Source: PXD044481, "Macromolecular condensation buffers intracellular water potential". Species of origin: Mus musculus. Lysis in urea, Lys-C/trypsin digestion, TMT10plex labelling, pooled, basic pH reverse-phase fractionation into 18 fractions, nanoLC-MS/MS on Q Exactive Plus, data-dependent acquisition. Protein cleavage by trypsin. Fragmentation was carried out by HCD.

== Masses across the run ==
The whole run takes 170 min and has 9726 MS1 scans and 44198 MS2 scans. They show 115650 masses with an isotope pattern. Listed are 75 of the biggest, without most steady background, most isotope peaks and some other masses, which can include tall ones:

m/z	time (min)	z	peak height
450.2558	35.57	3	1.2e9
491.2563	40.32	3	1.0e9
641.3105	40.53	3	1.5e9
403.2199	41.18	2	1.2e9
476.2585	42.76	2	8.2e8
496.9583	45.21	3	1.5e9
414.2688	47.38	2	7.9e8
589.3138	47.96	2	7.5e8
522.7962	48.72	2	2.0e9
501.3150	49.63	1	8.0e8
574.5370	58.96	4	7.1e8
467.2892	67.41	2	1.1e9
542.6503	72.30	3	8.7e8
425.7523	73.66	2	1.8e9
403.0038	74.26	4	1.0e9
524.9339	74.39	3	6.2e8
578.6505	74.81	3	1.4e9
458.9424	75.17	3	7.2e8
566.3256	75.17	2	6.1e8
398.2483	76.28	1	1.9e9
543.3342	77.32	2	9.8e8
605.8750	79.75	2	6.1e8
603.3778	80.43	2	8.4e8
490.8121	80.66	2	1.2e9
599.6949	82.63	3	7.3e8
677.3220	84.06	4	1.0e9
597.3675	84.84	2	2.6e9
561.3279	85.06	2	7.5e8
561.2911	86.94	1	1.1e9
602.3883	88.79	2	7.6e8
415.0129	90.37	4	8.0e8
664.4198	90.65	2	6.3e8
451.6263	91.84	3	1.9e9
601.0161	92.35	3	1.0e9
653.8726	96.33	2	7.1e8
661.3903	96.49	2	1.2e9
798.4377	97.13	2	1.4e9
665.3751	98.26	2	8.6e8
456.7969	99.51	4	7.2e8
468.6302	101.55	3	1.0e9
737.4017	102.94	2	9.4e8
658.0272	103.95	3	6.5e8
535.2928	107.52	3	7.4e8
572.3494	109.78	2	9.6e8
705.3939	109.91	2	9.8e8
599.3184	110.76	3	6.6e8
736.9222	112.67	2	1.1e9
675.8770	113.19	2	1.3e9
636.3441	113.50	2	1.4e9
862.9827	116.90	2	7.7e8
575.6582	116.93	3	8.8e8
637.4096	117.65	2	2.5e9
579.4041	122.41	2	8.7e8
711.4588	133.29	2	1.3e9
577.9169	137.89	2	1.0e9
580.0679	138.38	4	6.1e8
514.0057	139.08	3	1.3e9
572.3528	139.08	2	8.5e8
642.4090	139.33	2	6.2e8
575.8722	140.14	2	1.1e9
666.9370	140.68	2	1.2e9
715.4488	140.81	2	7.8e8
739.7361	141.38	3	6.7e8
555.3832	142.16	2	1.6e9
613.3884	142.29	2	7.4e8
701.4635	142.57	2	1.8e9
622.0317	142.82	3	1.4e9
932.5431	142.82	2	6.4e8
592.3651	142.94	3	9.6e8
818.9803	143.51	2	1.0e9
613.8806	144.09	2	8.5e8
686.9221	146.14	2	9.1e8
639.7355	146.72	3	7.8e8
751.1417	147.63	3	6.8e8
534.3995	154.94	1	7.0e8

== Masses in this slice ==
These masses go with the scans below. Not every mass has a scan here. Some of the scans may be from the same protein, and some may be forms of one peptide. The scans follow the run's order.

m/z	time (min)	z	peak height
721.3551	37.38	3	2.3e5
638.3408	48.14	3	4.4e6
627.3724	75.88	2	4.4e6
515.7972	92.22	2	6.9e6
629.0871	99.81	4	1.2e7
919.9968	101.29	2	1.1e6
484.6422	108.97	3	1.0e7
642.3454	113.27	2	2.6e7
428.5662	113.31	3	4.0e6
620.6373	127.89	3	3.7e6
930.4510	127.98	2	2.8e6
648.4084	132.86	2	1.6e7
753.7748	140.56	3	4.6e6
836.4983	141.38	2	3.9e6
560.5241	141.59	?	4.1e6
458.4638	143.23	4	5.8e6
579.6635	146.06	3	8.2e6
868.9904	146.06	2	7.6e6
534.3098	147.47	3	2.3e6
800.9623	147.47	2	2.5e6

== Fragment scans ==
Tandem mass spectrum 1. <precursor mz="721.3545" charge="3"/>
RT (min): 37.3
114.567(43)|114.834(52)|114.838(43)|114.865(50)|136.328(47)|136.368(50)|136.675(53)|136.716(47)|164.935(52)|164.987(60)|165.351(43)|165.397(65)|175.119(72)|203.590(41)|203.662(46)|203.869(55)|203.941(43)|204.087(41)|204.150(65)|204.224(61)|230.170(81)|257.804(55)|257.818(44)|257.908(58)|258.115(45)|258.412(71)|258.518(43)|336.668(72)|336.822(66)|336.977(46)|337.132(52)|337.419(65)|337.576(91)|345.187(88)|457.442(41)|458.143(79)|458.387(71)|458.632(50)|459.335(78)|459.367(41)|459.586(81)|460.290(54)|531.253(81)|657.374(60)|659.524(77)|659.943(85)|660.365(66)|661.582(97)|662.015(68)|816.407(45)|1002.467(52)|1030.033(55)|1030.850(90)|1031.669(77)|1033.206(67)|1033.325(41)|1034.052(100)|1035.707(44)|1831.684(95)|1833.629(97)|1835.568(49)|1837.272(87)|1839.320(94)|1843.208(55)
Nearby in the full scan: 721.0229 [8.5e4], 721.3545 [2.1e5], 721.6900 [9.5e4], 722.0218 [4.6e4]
Peptide matches: unassigned

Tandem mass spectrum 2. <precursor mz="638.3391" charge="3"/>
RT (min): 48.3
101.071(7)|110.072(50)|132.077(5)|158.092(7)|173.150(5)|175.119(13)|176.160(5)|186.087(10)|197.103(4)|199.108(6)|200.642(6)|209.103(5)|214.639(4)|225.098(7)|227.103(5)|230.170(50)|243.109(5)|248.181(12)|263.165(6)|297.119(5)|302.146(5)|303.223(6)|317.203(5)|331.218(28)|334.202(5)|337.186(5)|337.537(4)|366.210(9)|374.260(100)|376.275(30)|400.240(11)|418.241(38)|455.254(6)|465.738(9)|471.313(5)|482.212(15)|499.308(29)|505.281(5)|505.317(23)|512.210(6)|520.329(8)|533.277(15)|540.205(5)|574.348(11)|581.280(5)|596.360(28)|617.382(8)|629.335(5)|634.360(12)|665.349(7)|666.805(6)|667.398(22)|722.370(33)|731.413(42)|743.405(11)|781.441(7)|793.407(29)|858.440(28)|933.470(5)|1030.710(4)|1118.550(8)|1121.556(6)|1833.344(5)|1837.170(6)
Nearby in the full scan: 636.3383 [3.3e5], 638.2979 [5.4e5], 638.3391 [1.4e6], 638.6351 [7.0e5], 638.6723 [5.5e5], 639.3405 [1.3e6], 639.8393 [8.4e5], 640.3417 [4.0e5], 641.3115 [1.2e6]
Peptide matches:
  (+229.16)-TPPAANQASDPEEK(+229.16) - 0.99
Fragment matches:
* 376.275 = y1
* 505.317 = y2
* 634.360 = y3
* 731.413 = y4
* 366.210 = y4²⁺
* 933.470 = y6
* 331.218 = b1
* 596.360 = b4
* 667.398 = b5
* 781.441 = b6
* 303.223 = a1
* 337.186 = internal-PPAA
* 101.071 = Q immonium
* 230.170 = tag ion

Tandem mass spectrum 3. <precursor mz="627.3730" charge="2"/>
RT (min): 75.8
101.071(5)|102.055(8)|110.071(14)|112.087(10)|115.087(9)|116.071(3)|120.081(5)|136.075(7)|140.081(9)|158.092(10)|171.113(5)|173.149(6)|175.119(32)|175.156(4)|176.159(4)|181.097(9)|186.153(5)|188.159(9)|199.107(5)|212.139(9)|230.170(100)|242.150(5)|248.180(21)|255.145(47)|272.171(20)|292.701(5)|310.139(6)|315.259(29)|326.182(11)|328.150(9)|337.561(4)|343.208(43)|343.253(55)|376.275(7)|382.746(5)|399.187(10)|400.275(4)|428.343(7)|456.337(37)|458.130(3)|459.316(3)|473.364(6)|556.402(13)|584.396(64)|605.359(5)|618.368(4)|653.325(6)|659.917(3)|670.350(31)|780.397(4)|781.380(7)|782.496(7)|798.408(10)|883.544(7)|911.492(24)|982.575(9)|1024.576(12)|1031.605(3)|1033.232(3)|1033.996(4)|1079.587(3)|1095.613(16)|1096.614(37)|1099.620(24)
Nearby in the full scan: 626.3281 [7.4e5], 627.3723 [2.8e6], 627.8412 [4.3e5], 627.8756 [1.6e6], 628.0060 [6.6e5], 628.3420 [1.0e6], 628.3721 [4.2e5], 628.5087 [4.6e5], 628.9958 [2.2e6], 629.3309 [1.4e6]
Peptide matches:
  (+229.16)-LLQPTEAPR - 0.99
Fragment matches:
* 175.119 = y1
* 272.171 = y2
* 343.208 = y3
* 670.350 = y6
* 798.408 = y7
* 911.492 = y8
* 343.253 = b1
* 456.337 = b2
* 584.396 = b3
* 782.496 = b5
* 982.575 = b7
* 158.092 = y1-NH3
* 255.145 = y2-NH3
* 326.182 = y3-NH3
* 653.325 = y6-NH3
* 780.397 = y7-H2O
* 781.380 = y7-NH3
* 315.259 = a1
* 428.343 = a2
* 556.402 = a3
* 618.368 = precursor-H2O²⁺
* 171.113 = internal-PT-CO
* 181.097 = internal-PT-H2O
* 199.107 = internal-PT
* 242.150 = internal-LQ
* 310.139 = internal-PTE-H2O
* 328.150 = internal-PTE
* 399.187 = internal-PTEA
* 101.071 = Q immonium
* 102.055 = E immonium
* 112.087 = R-NH3 immonium
* 230.170 = tag ion

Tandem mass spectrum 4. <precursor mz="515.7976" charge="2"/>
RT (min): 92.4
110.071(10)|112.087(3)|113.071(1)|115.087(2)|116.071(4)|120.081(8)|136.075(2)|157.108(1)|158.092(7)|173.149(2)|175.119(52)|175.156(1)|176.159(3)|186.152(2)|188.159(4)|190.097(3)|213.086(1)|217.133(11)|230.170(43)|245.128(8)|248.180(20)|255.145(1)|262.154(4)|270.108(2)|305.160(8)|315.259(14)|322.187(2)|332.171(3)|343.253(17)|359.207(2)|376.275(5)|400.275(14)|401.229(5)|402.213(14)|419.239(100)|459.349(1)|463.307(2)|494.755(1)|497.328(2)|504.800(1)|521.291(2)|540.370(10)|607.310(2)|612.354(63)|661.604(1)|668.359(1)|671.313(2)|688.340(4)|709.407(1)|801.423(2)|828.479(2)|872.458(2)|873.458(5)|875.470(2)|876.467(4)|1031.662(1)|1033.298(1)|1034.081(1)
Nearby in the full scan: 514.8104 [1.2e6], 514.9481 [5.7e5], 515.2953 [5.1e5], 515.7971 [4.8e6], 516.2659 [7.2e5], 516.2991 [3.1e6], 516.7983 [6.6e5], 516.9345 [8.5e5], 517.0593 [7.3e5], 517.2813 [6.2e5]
Peptide matches:
  (+229.16)-LGPDPFR - 0.99
Fragment matches:
* 175.119 = y1
* 322.187 = y2
* 419.239 = y3
* 688.340 = y6
* 343.253 = b1
* 400.275 = b2
* 497.328 = b3
* 612.354 = b4
* 709.407 = b5
* 157.108 = y1-H2O
* 158.092 = y1-NH3
* 305.160 = y2-NH3
* 401.229 = y3-H2O
* 402.213 = y3-NH3
* 671.313 = y6-NH3
* 315.259 = a1
* 213.086 = internal-PD
* 217.133 = internal-PF-CO
* 245.128 = internal-PF
* 270.108 = internal-GPD
* 112.087 = R-NH3 immonium
* 120.081 = F immonium
* 230.170 = tag ion

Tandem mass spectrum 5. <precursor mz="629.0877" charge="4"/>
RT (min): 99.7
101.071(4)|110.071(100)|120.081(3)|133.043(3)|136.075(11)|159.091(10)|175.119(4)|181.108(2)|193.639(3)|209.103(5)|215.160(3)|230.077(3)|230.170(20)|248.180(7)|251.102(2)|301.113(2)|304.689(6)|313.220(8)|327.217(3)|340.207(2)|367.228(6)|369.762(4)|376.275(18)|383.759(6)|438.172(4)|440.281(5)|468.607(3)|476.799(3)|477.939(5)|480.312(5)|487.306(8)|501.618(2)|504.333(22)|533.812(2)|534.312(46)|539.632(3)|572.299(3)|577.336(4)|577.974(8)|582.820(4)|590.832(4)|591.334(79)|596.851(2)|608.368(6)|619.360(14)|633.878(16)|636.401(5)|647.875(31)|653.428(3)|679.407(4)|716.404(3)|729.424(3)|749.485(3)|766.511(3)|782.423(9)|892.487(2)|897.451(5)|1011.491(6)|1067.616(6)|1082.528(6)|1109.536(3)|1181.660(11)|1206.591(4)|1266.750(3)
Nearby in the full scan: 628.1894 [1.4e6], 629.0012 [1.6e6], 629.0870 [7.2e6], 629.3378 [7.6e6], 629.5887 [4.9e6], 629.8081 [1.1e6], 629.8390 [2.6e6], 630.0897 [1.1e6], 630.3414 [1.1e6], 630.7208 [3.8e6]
Peptide matches:
  (+229.16)-RAPVIWDNIHANDYDQK(+229.16) - 0.99
Fragment matches:
* 376.275 = y1
* 504.333 = y2
* 619.360 = y3
* 782.423 = y4
* 897.451 = y5
* 1011.491 = y6
* 1082.528 = y7
* 193.639 = b1²⁺
* 653.428 = b4
* 327.217 = b4²⁺
* 766.511 = b5
* 383.759 = b5²⁺
* 476.799 = b6²⁺
* 1067.616 = b7
* 534.312 = b7²⁺
* 1181.660 = b8
* 591.334 = b8²⁺
* 647.875 = b9²⁺
* 716.404 = b10²⁺
* 477.939 = b10³⁺
* 501.618 = b11³⁺
* 539.632 = b12³⁺
* 577.974 = b13³⁺
* 487.306 = y2-NH3
* 440.281 = b2-NH3
* 636.401 = b4-NH3
* 749.485 = b5-NH3
* 582.820 = b8-NH3²⁺
* 181.108 = internal-HA-CO
* 209.103 = internal-HA
* 230.077 = internal-DN
* 301.113 = internal-AND
* 438.172 = internal-HAND
* 101.071 = Q immonium
* 110.071 = H immonium
* 136.075 = Y immonium
* 159.091 = W immonium
* 230.170 = tag ion

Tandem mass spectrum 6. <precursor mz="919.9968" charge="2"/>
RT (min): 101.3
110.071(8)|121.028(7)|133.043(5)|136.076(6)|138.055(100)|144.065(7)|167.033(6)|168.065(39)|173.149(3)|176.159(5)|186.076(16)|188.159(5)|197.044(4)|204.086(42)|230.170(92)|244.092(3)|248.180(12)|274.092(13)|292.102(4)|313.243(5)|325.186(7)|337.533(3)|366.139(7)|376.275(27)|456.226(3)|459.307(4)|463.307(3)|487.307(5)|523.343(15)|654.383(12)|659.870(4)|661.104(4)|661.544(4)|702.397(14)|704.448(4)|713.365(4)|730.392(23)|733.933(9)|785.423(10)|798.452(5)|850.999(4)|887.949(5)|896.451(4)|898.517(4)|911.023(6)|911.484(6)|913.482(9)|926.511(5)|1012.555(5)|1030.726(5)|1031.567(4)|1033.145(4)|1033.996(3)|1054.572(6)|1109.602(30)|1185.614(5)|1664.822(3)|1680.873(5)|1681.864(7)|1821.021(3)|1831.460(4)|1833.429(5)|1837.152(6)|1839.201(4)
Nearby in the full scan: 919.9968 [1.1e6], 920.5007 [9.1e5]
Peptide matches:
  NEEK(+229.16)PVQMMFK(+229.16) - 0.99
Fragment matches:
* 376.275 = y1
* 523.343 = y2
* 654.383 = y3
* 785.423 = y4
* 913.482 = y5
* 1012.555 = y6
* 1109.602 = y7
* 733.933 = y8²⁺
* 798.452 = y9²⁺
* 244.092 = b2
* 730.392 = b4
* 926.511 = b6
* 1054.572 = b7
* 1185.614 = b8
* 896.451 = y5-NH3
* 713.365 = b4-NH3
* 702.397 = a4
* 898.517 = a6
* 911.484 = precursor-NH3²⁺
* 325.186 = internal-PVQ
* 456.226 = internal-PVQM
* 230.170 = tag ion

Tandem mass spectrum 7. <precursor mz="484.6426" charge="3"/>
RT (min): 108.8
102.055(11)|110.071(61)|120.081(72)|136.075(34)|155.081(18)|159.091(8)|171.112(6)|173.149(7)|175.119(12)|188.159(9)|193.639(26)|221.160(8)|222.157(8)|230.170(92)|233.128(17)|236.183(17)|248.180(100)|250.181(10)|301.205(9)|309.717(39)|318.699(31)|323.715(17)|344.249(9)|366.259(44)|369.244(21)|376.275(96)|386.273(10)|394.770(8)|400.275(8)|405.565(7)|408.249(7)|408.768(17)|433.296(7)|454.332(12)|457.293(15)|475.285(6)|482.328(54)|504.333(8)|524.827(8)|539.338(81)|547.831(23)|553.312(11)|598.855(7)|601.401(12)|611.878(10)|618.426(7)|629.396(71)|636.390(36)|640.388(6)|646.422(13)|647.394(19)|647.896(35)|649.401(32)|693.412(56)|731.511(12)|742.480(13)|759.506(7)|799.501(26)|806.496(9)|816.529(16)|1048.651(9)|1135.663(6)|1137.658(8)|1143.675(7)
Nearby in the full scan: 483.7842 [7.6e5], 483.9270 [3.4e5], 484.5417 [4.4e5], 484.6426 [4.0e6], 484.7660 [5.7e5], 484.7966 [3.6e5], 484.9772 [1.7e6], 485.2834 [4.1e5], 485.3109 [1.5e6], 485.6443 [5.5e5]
Peptide matches:
  (+229.16)-RLFLGPYK(+229.16) - 0.99
Fragment matches:
* 376.275 = y1
* 539.338 = y2
* 636.390 = y3
* 318.699 = y3²⁺
* 693.412 = y4
* 806.496 = y5
* 386.273 = b1
* 193.639 = b1²⁺
* 250.181 = b2²⁺
* 646.422 = b3
* 323.715 = b3²⁺
* 759.506 = b4
* 816.529 = b5
* 408.768 = b5²⁺
* 457.293 = b6²⁺
* 482.328 = b2-NH3
* 629.396 = b3-NH3
* 742.480 = b4-NH3
* 799.501 = b5-NH3
* 618.426 = a3
* 731.511 = a4
* 155.081 = internal-GP
* 171.112 = internal-LG
* 120.081 = F immonium
* 136.075 = Y immonium
* 230.170 = tag ion

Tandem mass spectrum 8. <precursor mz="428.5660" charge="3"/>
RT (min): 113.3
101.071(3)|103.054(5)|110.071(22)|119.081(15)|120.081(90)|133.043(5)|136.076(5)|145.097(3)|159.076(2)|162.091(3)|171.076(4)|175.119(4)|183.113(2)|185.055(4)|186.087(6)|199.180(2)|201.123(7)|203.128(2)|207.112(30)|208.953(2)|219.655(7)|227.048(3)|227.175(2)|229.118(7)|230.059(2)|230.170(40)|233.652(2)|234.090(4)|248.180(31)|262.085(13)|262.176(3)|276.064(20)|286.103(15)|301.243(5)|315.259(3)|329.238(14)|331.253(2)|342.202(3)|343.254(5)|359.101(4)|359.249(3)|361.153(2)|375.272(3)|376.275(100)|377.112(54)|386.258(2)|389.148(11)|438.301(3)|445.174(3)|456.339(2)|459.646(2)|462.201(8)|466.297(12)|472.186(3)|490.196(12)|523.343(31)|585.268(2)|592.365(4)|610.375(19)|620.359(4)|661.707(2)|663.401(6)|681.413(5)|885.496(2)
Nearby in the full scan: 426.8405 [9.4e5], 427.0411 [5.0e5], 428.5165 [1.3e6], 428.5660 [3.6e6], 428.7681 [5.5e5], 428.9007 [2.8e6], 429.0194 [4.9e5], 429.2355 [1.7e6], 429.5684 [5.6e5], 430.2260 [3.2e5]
Peptide matches:
  TC(+57.02)DLLASFK(+229.16) - 0.99
Fragment matches:
* 376.275 = y1
* 523.343 = y2
* 262.176 = y2²⁺
* 610.375 = y3
* 681.413 = y4
* 262.085 = b2
* 377.112 = b3
* 490.196 = b4
* 359.249 = y1-NH3
* 592.365 = y3-H2O
* 663.401 = y4-H2O
* 359.101 = b3-H2O
* 472.186 = b4-H2O
* 585.268 = b5-H2O
* 234.090 = a2
* 462.201 = a4
* 159.076 = internal-AS
* 199.180 = internal-LL-CO
* 201.123 = internal-DL-CO
* 227.175 = internal-LL
* 229.118 = internal-DL
* 276.064 = internal-C(+57.02)D
* 342.202 = internal-DLL
* 389.148 = internal-C(+57.02)DL
* 120.081 = F immonium
* 133.043 = C(cam) immonium
* 230.170 = tag ion

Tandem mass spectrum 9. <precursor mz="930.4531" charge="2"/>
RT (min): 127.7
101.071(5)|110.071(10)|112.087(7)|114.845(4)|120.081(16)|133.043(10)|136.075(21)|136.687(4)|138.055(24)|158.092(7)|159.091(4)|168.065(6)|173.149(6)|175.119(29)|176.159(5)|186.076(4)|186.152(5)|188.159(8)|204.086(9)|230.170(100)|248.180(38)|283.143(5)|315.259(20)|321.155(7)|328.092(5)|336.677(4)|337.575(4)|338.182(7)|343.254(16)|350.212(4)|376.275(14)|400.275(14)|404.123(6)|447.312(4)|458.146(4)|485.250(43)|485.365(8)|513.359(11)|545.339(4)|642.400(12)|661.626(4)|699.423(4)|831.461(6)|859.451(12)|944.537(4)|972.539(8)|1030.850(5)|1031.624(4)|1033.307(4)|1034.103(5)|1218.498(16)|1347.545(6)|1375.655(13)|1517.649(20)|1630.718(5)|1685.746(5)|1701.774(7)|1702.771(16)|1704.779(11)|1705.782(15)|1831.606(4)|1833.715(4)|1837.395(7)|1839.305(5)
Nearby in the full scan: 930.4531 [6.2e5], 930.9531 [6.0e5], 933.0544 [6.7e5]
Peptide matches:
  (+229.16)-IGLEGC(+57.02)LC(+57.02)QDFYR - 0.99
Fragment matches:
* 175.119 = y1
* 338.182 = y2
* 485.250 = y3
* 1218.498 = y9
* 1347.545 = y10
* 1517.649 = y12
* 343.254 = b1
* 400.275 = b2
* 513.359 = b3
* 642.400 = b4
* 699.423 = b5
* 859.451 = b6
* 972.539 = b7
* 1375.655 = b10
* 158.092 = y1-NH3
* 321.155 = y2-NH3
* 315.259 = a1
* 485.365 = a3
* 831.461 = a6
* 944.537 = a7
* 404.123 = internal-C(+57.02)QD
* 101.071 = Q immonium
* 112.087 = R-NH3 immonium
* 120.081 = F immonium
* 133.043 = C(cam) immonium
* 136.075 = Y immonium
* 230.170 = tag ion

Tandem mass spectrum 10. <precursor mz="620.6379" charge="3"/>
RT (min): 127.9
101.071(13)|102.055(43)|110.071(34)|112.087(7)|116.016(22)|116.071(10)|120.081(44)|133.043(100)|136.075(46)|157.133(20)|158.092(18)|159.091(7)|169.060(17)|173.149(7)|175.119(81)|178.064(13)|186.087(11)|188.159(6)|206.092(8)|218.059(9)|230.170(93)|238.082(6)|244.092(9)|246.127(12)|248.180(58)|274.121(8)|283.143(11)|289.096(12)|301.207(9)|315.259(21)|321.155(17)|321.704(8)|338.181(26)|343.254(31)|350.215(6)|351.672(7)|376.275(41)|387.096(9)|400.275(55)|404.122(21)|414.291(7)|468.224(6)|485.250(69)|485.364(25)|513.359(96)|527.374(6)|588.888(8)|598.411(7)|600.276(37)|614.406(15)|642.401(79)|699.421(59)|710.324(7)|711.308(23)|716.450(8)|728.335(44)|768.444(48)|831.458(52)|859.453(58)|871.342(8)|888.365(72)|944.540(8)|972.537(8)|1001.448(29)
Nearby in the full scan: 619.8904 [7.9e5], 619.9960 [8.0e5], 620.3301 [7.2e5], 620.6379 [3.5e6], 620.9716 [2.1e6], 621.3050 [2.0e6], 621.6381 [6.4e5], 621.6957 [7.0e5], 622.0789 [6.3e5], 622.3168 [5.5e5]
Same neutral mass as scan 9, at another charge and at about the same time. The peaks in common include that scan's b3, b4, b5, b6, b7, y1, y2 and y3.
Peptide matches:
  (+229.16)-IGLEGC(+57.02)LC(+57.02)QDFYR - 0.99
Fragment matches:
* 175.119 = y1
* 338.181 = y2
* 485.250 = y3
* 600.276 = y4
* 728.335 = y5
* 888.365 = y6
* 1001.448 = y7
* 343.254 = b1
* 400.275 = b2
* 513.359 = b3
* 642.401 = b4
* 699.421 = b5
* 859.453 = b6
* 972.537 = b7
* 158.092 = y1-NH3
* 321.155 = y2-NH3
* 468.224 = y3-NH3
* 710.324 = y5-H2O
* 711.308 = y5-NH3
* 871.342 = y6-NH3
* 315.259 = a1
* 485.364 = a3
* 614.406 = a4
* 831.458 = a6
* 944.540 = a7
* 218.059 = internal-GC(+57.02)
* 244.092 = internal-QD
* 246.127 = internal-C(+57.02)L-CO
* 274.121 = internal-C(+57.02)L
* 289.096 = internal-C(+57.02)Q
* 404.122 = internal-C(+57.02)QD
* 101.071 = Q immonium
* 102.055 = E immonium
* 112.087 = R-NH3 immonium
* 120.081 = F immonium
* 133.043 = C(cam) immonium
* 136.075 = Y immonium
* 230.170 = tag ion

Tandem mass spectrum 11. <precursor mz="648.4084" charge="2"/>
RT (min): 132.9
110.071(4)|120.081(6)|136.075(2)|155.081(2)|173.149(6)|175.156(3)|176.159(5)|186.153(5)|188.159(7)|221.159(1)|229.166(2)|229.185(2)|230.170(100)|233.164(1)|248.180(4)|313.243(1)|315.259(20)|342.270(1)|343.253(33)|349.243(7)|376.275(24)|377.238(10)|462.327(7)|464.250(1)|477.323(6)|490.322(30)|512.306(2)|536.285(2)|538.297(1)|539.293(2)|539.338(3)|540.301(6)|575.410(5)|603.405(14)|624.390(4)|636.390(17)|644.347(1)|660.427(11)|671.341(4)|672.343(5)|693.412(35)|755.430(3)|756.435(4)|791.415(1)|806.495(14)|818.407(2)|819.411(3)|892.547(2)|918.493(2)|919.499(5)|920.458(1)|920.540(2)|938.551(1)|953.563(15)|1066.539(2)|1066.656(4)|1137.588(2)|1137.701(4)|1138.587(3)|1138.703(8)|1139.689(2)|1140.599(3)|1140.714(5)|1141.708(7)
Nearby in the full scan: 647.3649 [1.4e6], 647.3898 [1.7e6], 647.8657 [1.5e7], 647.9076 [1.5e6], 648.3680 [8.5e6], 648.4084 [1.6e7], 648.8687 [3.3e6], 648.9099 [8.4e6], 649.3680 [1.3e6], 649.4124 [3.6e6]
Relative to scan 7, this peptide measures about 156.10 Da lighter. Recurring here: scan 7's y1, y2, y3, y4 and y5. Moved by the same mass: that scan's b3 to 490.322 (b2 here), b4 to 603.405 (b3 here), b5 to 660.427 (b4 here).
Peptide matches:
  (+229.16)-LFLGPYK(+229.16) - 0.98
Fragment matches:
* 376.275 = y1
* 539.338 = y2
* 636.390 = y3
* 693.412 = y4
* 806.495 = y5
* 953.563 = y6
* 343.253 = b1
* 490.322 = b2
* 603.405 = b3
* 660.427 = b4
* 920.540 = b6
* 315.259 = a1
* 462.327 = a2
* 575.410 = a3
* 892.547 = a6
* 155.081 = internal-GP
* 120.081 = F immonium
* 136.075 = Y immonium
* 230.170 = tag ion

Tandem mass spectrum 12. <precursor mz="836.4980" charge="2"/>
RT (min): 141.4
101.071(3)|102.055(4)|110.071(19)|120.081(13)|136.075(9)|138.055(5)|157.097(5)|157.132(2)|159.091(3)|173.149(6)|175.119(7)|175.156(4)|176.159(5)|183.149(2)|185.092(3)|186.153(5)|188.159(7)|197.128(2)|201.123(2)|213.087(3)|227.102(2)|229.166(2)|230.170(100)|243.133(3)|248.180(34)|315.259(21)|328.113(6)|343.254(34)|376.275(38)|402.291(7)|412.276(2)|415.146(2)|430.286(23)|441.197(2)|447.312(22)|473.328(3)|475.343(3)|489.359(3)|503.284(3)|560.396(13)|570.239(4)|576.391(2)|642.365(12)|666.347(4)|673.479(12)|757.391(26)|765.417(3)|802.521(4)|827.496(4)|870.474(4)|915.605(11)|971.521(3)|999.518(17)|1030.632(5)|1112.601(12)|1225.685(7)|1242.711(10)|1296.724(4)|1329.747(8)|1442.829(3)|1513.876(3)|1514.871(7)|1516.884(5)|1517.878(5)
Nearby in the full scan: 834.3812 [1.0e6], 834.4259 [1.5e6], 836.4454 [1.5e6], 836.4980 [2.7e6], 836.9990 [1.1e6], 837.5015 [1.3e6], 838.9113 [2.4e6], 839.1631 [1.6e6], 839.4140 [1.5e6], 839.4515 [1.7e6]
Peptide matches:
  (+229.16)-LSPDDLELLAK(+229.16) - 0.99
Fragment matches:
* 376.275 = y1
* 447.312 = y2
* 560.396 = y3
* 673.479 = y4
* 802.521 = y5
* 915.605 = y6
* 1030.632 = y7
* 1242.711 = y9
* 1329.747 = y10
* 343.254 = b1
* 430.286 = b2
* 642.365 = b4
* 757.391 = b5
* 870.474 = b6
* 999.518 = b7
* 1112.601 = b8
* 1225.685 = b9
* 1296.724 = b10
* 412.276 = b2-H2O
* 315.259 = a1
* 402.291 = a2
* 971.521 = a7
* 827.496 = precursor-H2O²⁺
* 157.097 = internal-SP-CO
* 185.092 = internal-SP
* 213.087 = internal-PD
* 243.133 = internal-LE
* 328.113 = internal-PDD
* 415.146 = internal-SPDD
* 441.197 = internal-PDDL
* 570.239 = internal-PDDLE
* 102.055 = E immonium
* 230.170 = tag ion

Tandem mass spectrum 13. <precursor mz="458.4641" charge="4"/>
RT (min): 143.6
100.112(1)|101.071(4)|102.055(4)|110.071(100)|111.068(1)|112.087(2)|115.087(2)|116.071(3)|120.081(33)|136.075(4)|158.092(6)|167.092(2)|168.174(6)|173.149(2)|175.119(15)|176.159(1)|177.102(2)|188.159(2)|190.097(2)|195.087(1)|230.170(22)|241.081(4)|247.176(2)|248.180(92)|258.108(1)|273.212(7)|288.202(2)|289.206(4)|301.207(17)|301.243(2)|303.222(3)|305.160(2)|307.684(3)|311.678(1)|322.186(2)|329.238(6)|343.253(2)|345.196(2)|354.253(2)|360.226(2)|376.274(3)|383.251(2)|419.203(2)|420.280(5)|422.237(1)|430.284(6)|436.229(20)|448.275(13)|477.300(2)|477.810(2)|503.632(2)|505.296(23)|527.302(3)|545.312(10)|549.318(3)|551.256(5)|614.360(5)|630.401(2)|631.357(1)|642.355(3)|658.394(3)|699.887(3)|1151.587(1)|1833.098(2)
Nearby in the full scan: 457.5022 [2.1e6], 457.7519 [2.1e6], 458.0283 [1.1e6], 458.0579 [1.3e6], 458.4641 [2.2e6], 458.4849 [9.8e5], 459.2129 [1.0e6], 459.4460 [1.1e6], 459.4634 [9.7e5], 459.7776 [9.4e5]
Peptide matches: unidentified

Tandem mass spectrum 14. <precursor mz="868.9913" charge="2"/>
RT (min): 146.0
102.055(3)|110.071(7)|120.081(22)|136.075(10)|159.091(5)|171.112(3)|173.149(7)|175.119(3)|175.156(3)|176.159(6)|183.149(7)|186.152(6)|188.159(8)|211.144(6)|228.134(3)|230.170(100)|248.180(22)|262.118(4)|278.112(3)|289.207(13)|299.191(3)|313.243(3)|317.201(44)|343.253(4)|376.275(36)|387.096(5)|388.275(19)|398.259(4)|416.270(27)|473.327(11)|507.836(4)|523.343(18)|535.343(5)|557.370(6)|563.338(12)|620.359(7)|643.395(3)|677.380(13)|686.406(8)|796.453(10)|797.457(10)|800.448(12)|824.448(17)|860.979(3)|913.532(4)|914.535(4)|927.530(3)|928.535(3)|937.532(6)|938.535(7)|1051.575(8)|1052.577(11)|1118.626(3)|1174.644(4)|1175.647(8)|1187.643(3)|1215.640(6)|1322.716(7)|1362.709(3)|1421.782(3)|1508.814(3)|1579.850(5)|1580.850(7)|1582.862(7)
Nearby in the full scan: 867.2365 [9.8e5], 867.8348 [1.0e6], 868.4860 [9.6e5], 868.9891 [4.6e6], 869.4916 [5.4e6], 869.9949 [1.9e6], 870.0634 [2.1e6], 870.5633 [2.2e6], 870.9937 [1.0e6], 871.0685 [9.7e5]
Peptide matches:
  (+229.16)-SVFGGFINYFK(+229.16) - 0.99
Fragment matches:
* 376.275 = y1
* 523.343 = y2
* 686.406 = y3
* 800.448 = y4
* 913.532 = y5
* 1174.644 = y8
* 317.201 = b1
* 416.270 = b2
* 563.338 = b3
* 620.359 = b4
* 677.380 = b5
* 824.448 = b6
* 937.532 = b7
* 1051.575 = b8
* 398.259 = b2-H2O
* 289.207 = a1
* 388.275 = a2
* 535.343 = a3
* 796.453 = a6
* 228.134 = internal-IN
* 262.118 = internal-FGG
* 278.112 = internal-NY
* 120.081 = F immonium
* 136.075 = Y immonium
* 230.170 = tag ion
* 797.457 = a6 isotope
* 914.535 = y5 isotope
* 938.535 = b7 isotope

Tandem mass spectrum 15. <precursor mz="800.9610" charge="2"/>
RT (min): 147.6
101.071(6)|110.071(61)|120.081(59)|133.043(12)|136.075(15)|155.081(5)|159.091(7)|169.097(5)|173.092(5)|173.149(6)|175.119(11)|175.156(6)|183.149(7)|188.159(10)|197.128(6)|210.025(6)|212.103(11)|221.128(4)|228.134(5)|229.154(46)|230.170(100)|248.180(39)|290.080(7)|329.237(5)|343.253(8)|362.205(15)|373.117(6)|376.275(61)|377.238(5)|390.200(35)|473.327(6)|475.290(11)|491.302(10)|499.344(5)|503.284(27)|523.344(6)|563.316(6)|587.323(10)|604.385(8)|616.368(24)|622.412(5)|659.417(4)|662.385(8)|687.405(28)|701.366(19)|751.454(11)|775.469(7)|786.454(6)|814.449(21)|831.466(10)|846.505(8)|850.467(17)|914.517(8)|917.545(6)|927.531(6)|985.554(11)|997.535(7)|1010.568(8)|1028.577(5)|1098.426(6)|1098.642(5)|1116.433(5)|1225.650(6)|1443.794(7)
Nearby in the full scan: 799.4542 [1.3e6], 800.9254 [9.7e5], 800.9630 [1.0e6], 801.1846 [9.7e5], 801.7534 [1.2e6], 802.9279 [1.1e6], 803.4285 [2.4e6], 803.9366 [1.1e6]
Peptide matches:
  (+229.16)-C(+57.02)LLAYFLDK(+229.16) - 0.99
Fragment matches:
* 376.275 = y1
* 491.302 = y2
* 604.385 = y3
* 751.454 = y4
* 914.517 = y5
* 985.554 = y6
* 1098.642 = y7
* 390.200 = b1
* 503.284 = b2
* 616.368 = b3
* 687.405 = b4
* 850.467 = b5
* 997.535 = b6
* 1225.650 = b8
* 362.205 = a1
* 475.290 = a2
* 120.081 = F immonium
* 133.043 = C(cam) immonium
* 136.075 = Y immonium
* 230.170 = tag ion

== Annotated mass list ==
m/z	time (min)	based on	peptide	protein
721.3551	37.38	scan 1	unlabelled	-
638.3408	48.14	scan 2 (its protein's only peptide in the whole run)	(+229.16)-TPPAANQASDPEEK(+229.16)	Pcp4l1 (rests on one peptide)
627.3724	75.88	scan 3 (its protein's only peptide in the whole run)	(+229.16)-LLQPTEAPR	Morc2a (rests on one peptide)
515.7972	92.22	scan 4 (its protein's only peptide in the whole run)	(+229.16)-LGPDPFR	Nod1 (rests on one peptide)
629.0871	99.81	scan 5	(+229.16)-RAPVIWDNIHANDYDQK(+229.16)	Oga
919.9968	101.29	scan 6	NEEK(+229.16)PVQMMFK(+229.16)	Serpinb6
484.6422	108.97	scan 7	(+229.16)-RLFLGPYK(+229.16)	Oga
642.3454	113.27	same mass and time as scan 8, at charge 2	TC(+57.02)DLLASFK(+229.16)	Serpinb6
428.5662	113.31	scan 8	TC(+57.02)DLLASFK(+229.16)	Serpinb6
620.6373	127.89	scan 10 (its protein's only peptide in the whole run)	(+229.16)-IGLEGC(+57.02)LC(+57.02)QDFYR	Cpsf2 (rests on one peptide)
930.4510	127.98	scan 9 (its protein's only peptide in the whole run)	(+229.16)-IGLEGC(+57.02)LC(+57.02)QDFYR	Cpsf2 (rests on one peptide)
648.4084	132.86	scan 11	(+229.16)-LFLGPYK(+229.16)	Oga
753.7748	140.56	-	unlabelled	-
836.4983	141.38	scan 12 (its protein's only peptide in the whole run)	(+229.16)-LSPDDLELLAK(+229.16)	Evi5 (rests on one peptide)
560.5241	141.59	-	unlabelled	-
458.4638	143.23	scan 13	unlabelled	-
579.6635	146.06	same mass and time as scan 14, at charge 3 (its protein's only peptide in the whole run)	(+229.16)-SVFGGFINYFK(+229.16)	Snap29 (rests on one peptide)
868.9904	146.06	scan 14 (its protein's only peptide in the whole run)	(+229.16)-SVFGGFINYFK(+229.16)	Snap29 (rests on one peptide)
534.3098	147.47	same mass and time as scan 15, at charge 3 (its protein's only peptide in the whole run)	(+229.16)-C(+57.02)LLAYFLDK(+229.16)	Pfkfb1 (or a close relative) (rests on one peptide)
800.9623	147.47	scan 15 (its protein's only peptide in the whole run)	(+229.16)-C(+57.02)LLAYFLDK(+229.16)	Pfkfb1 (or a close relative) (rests on one peptide)

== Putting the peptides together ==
- Scans 5, 7 and 11: 3 peptides of Protein O-GlcNAcase (Oga, Q9EQQ9). These scans cover residues 273-297 of its 916 residues.
- Scans 6 and 8: 2 peptides of Serpin B6 (Serpinb6, Q60854). These scans cover residues 101-109 and 194-204 of its 378 residues.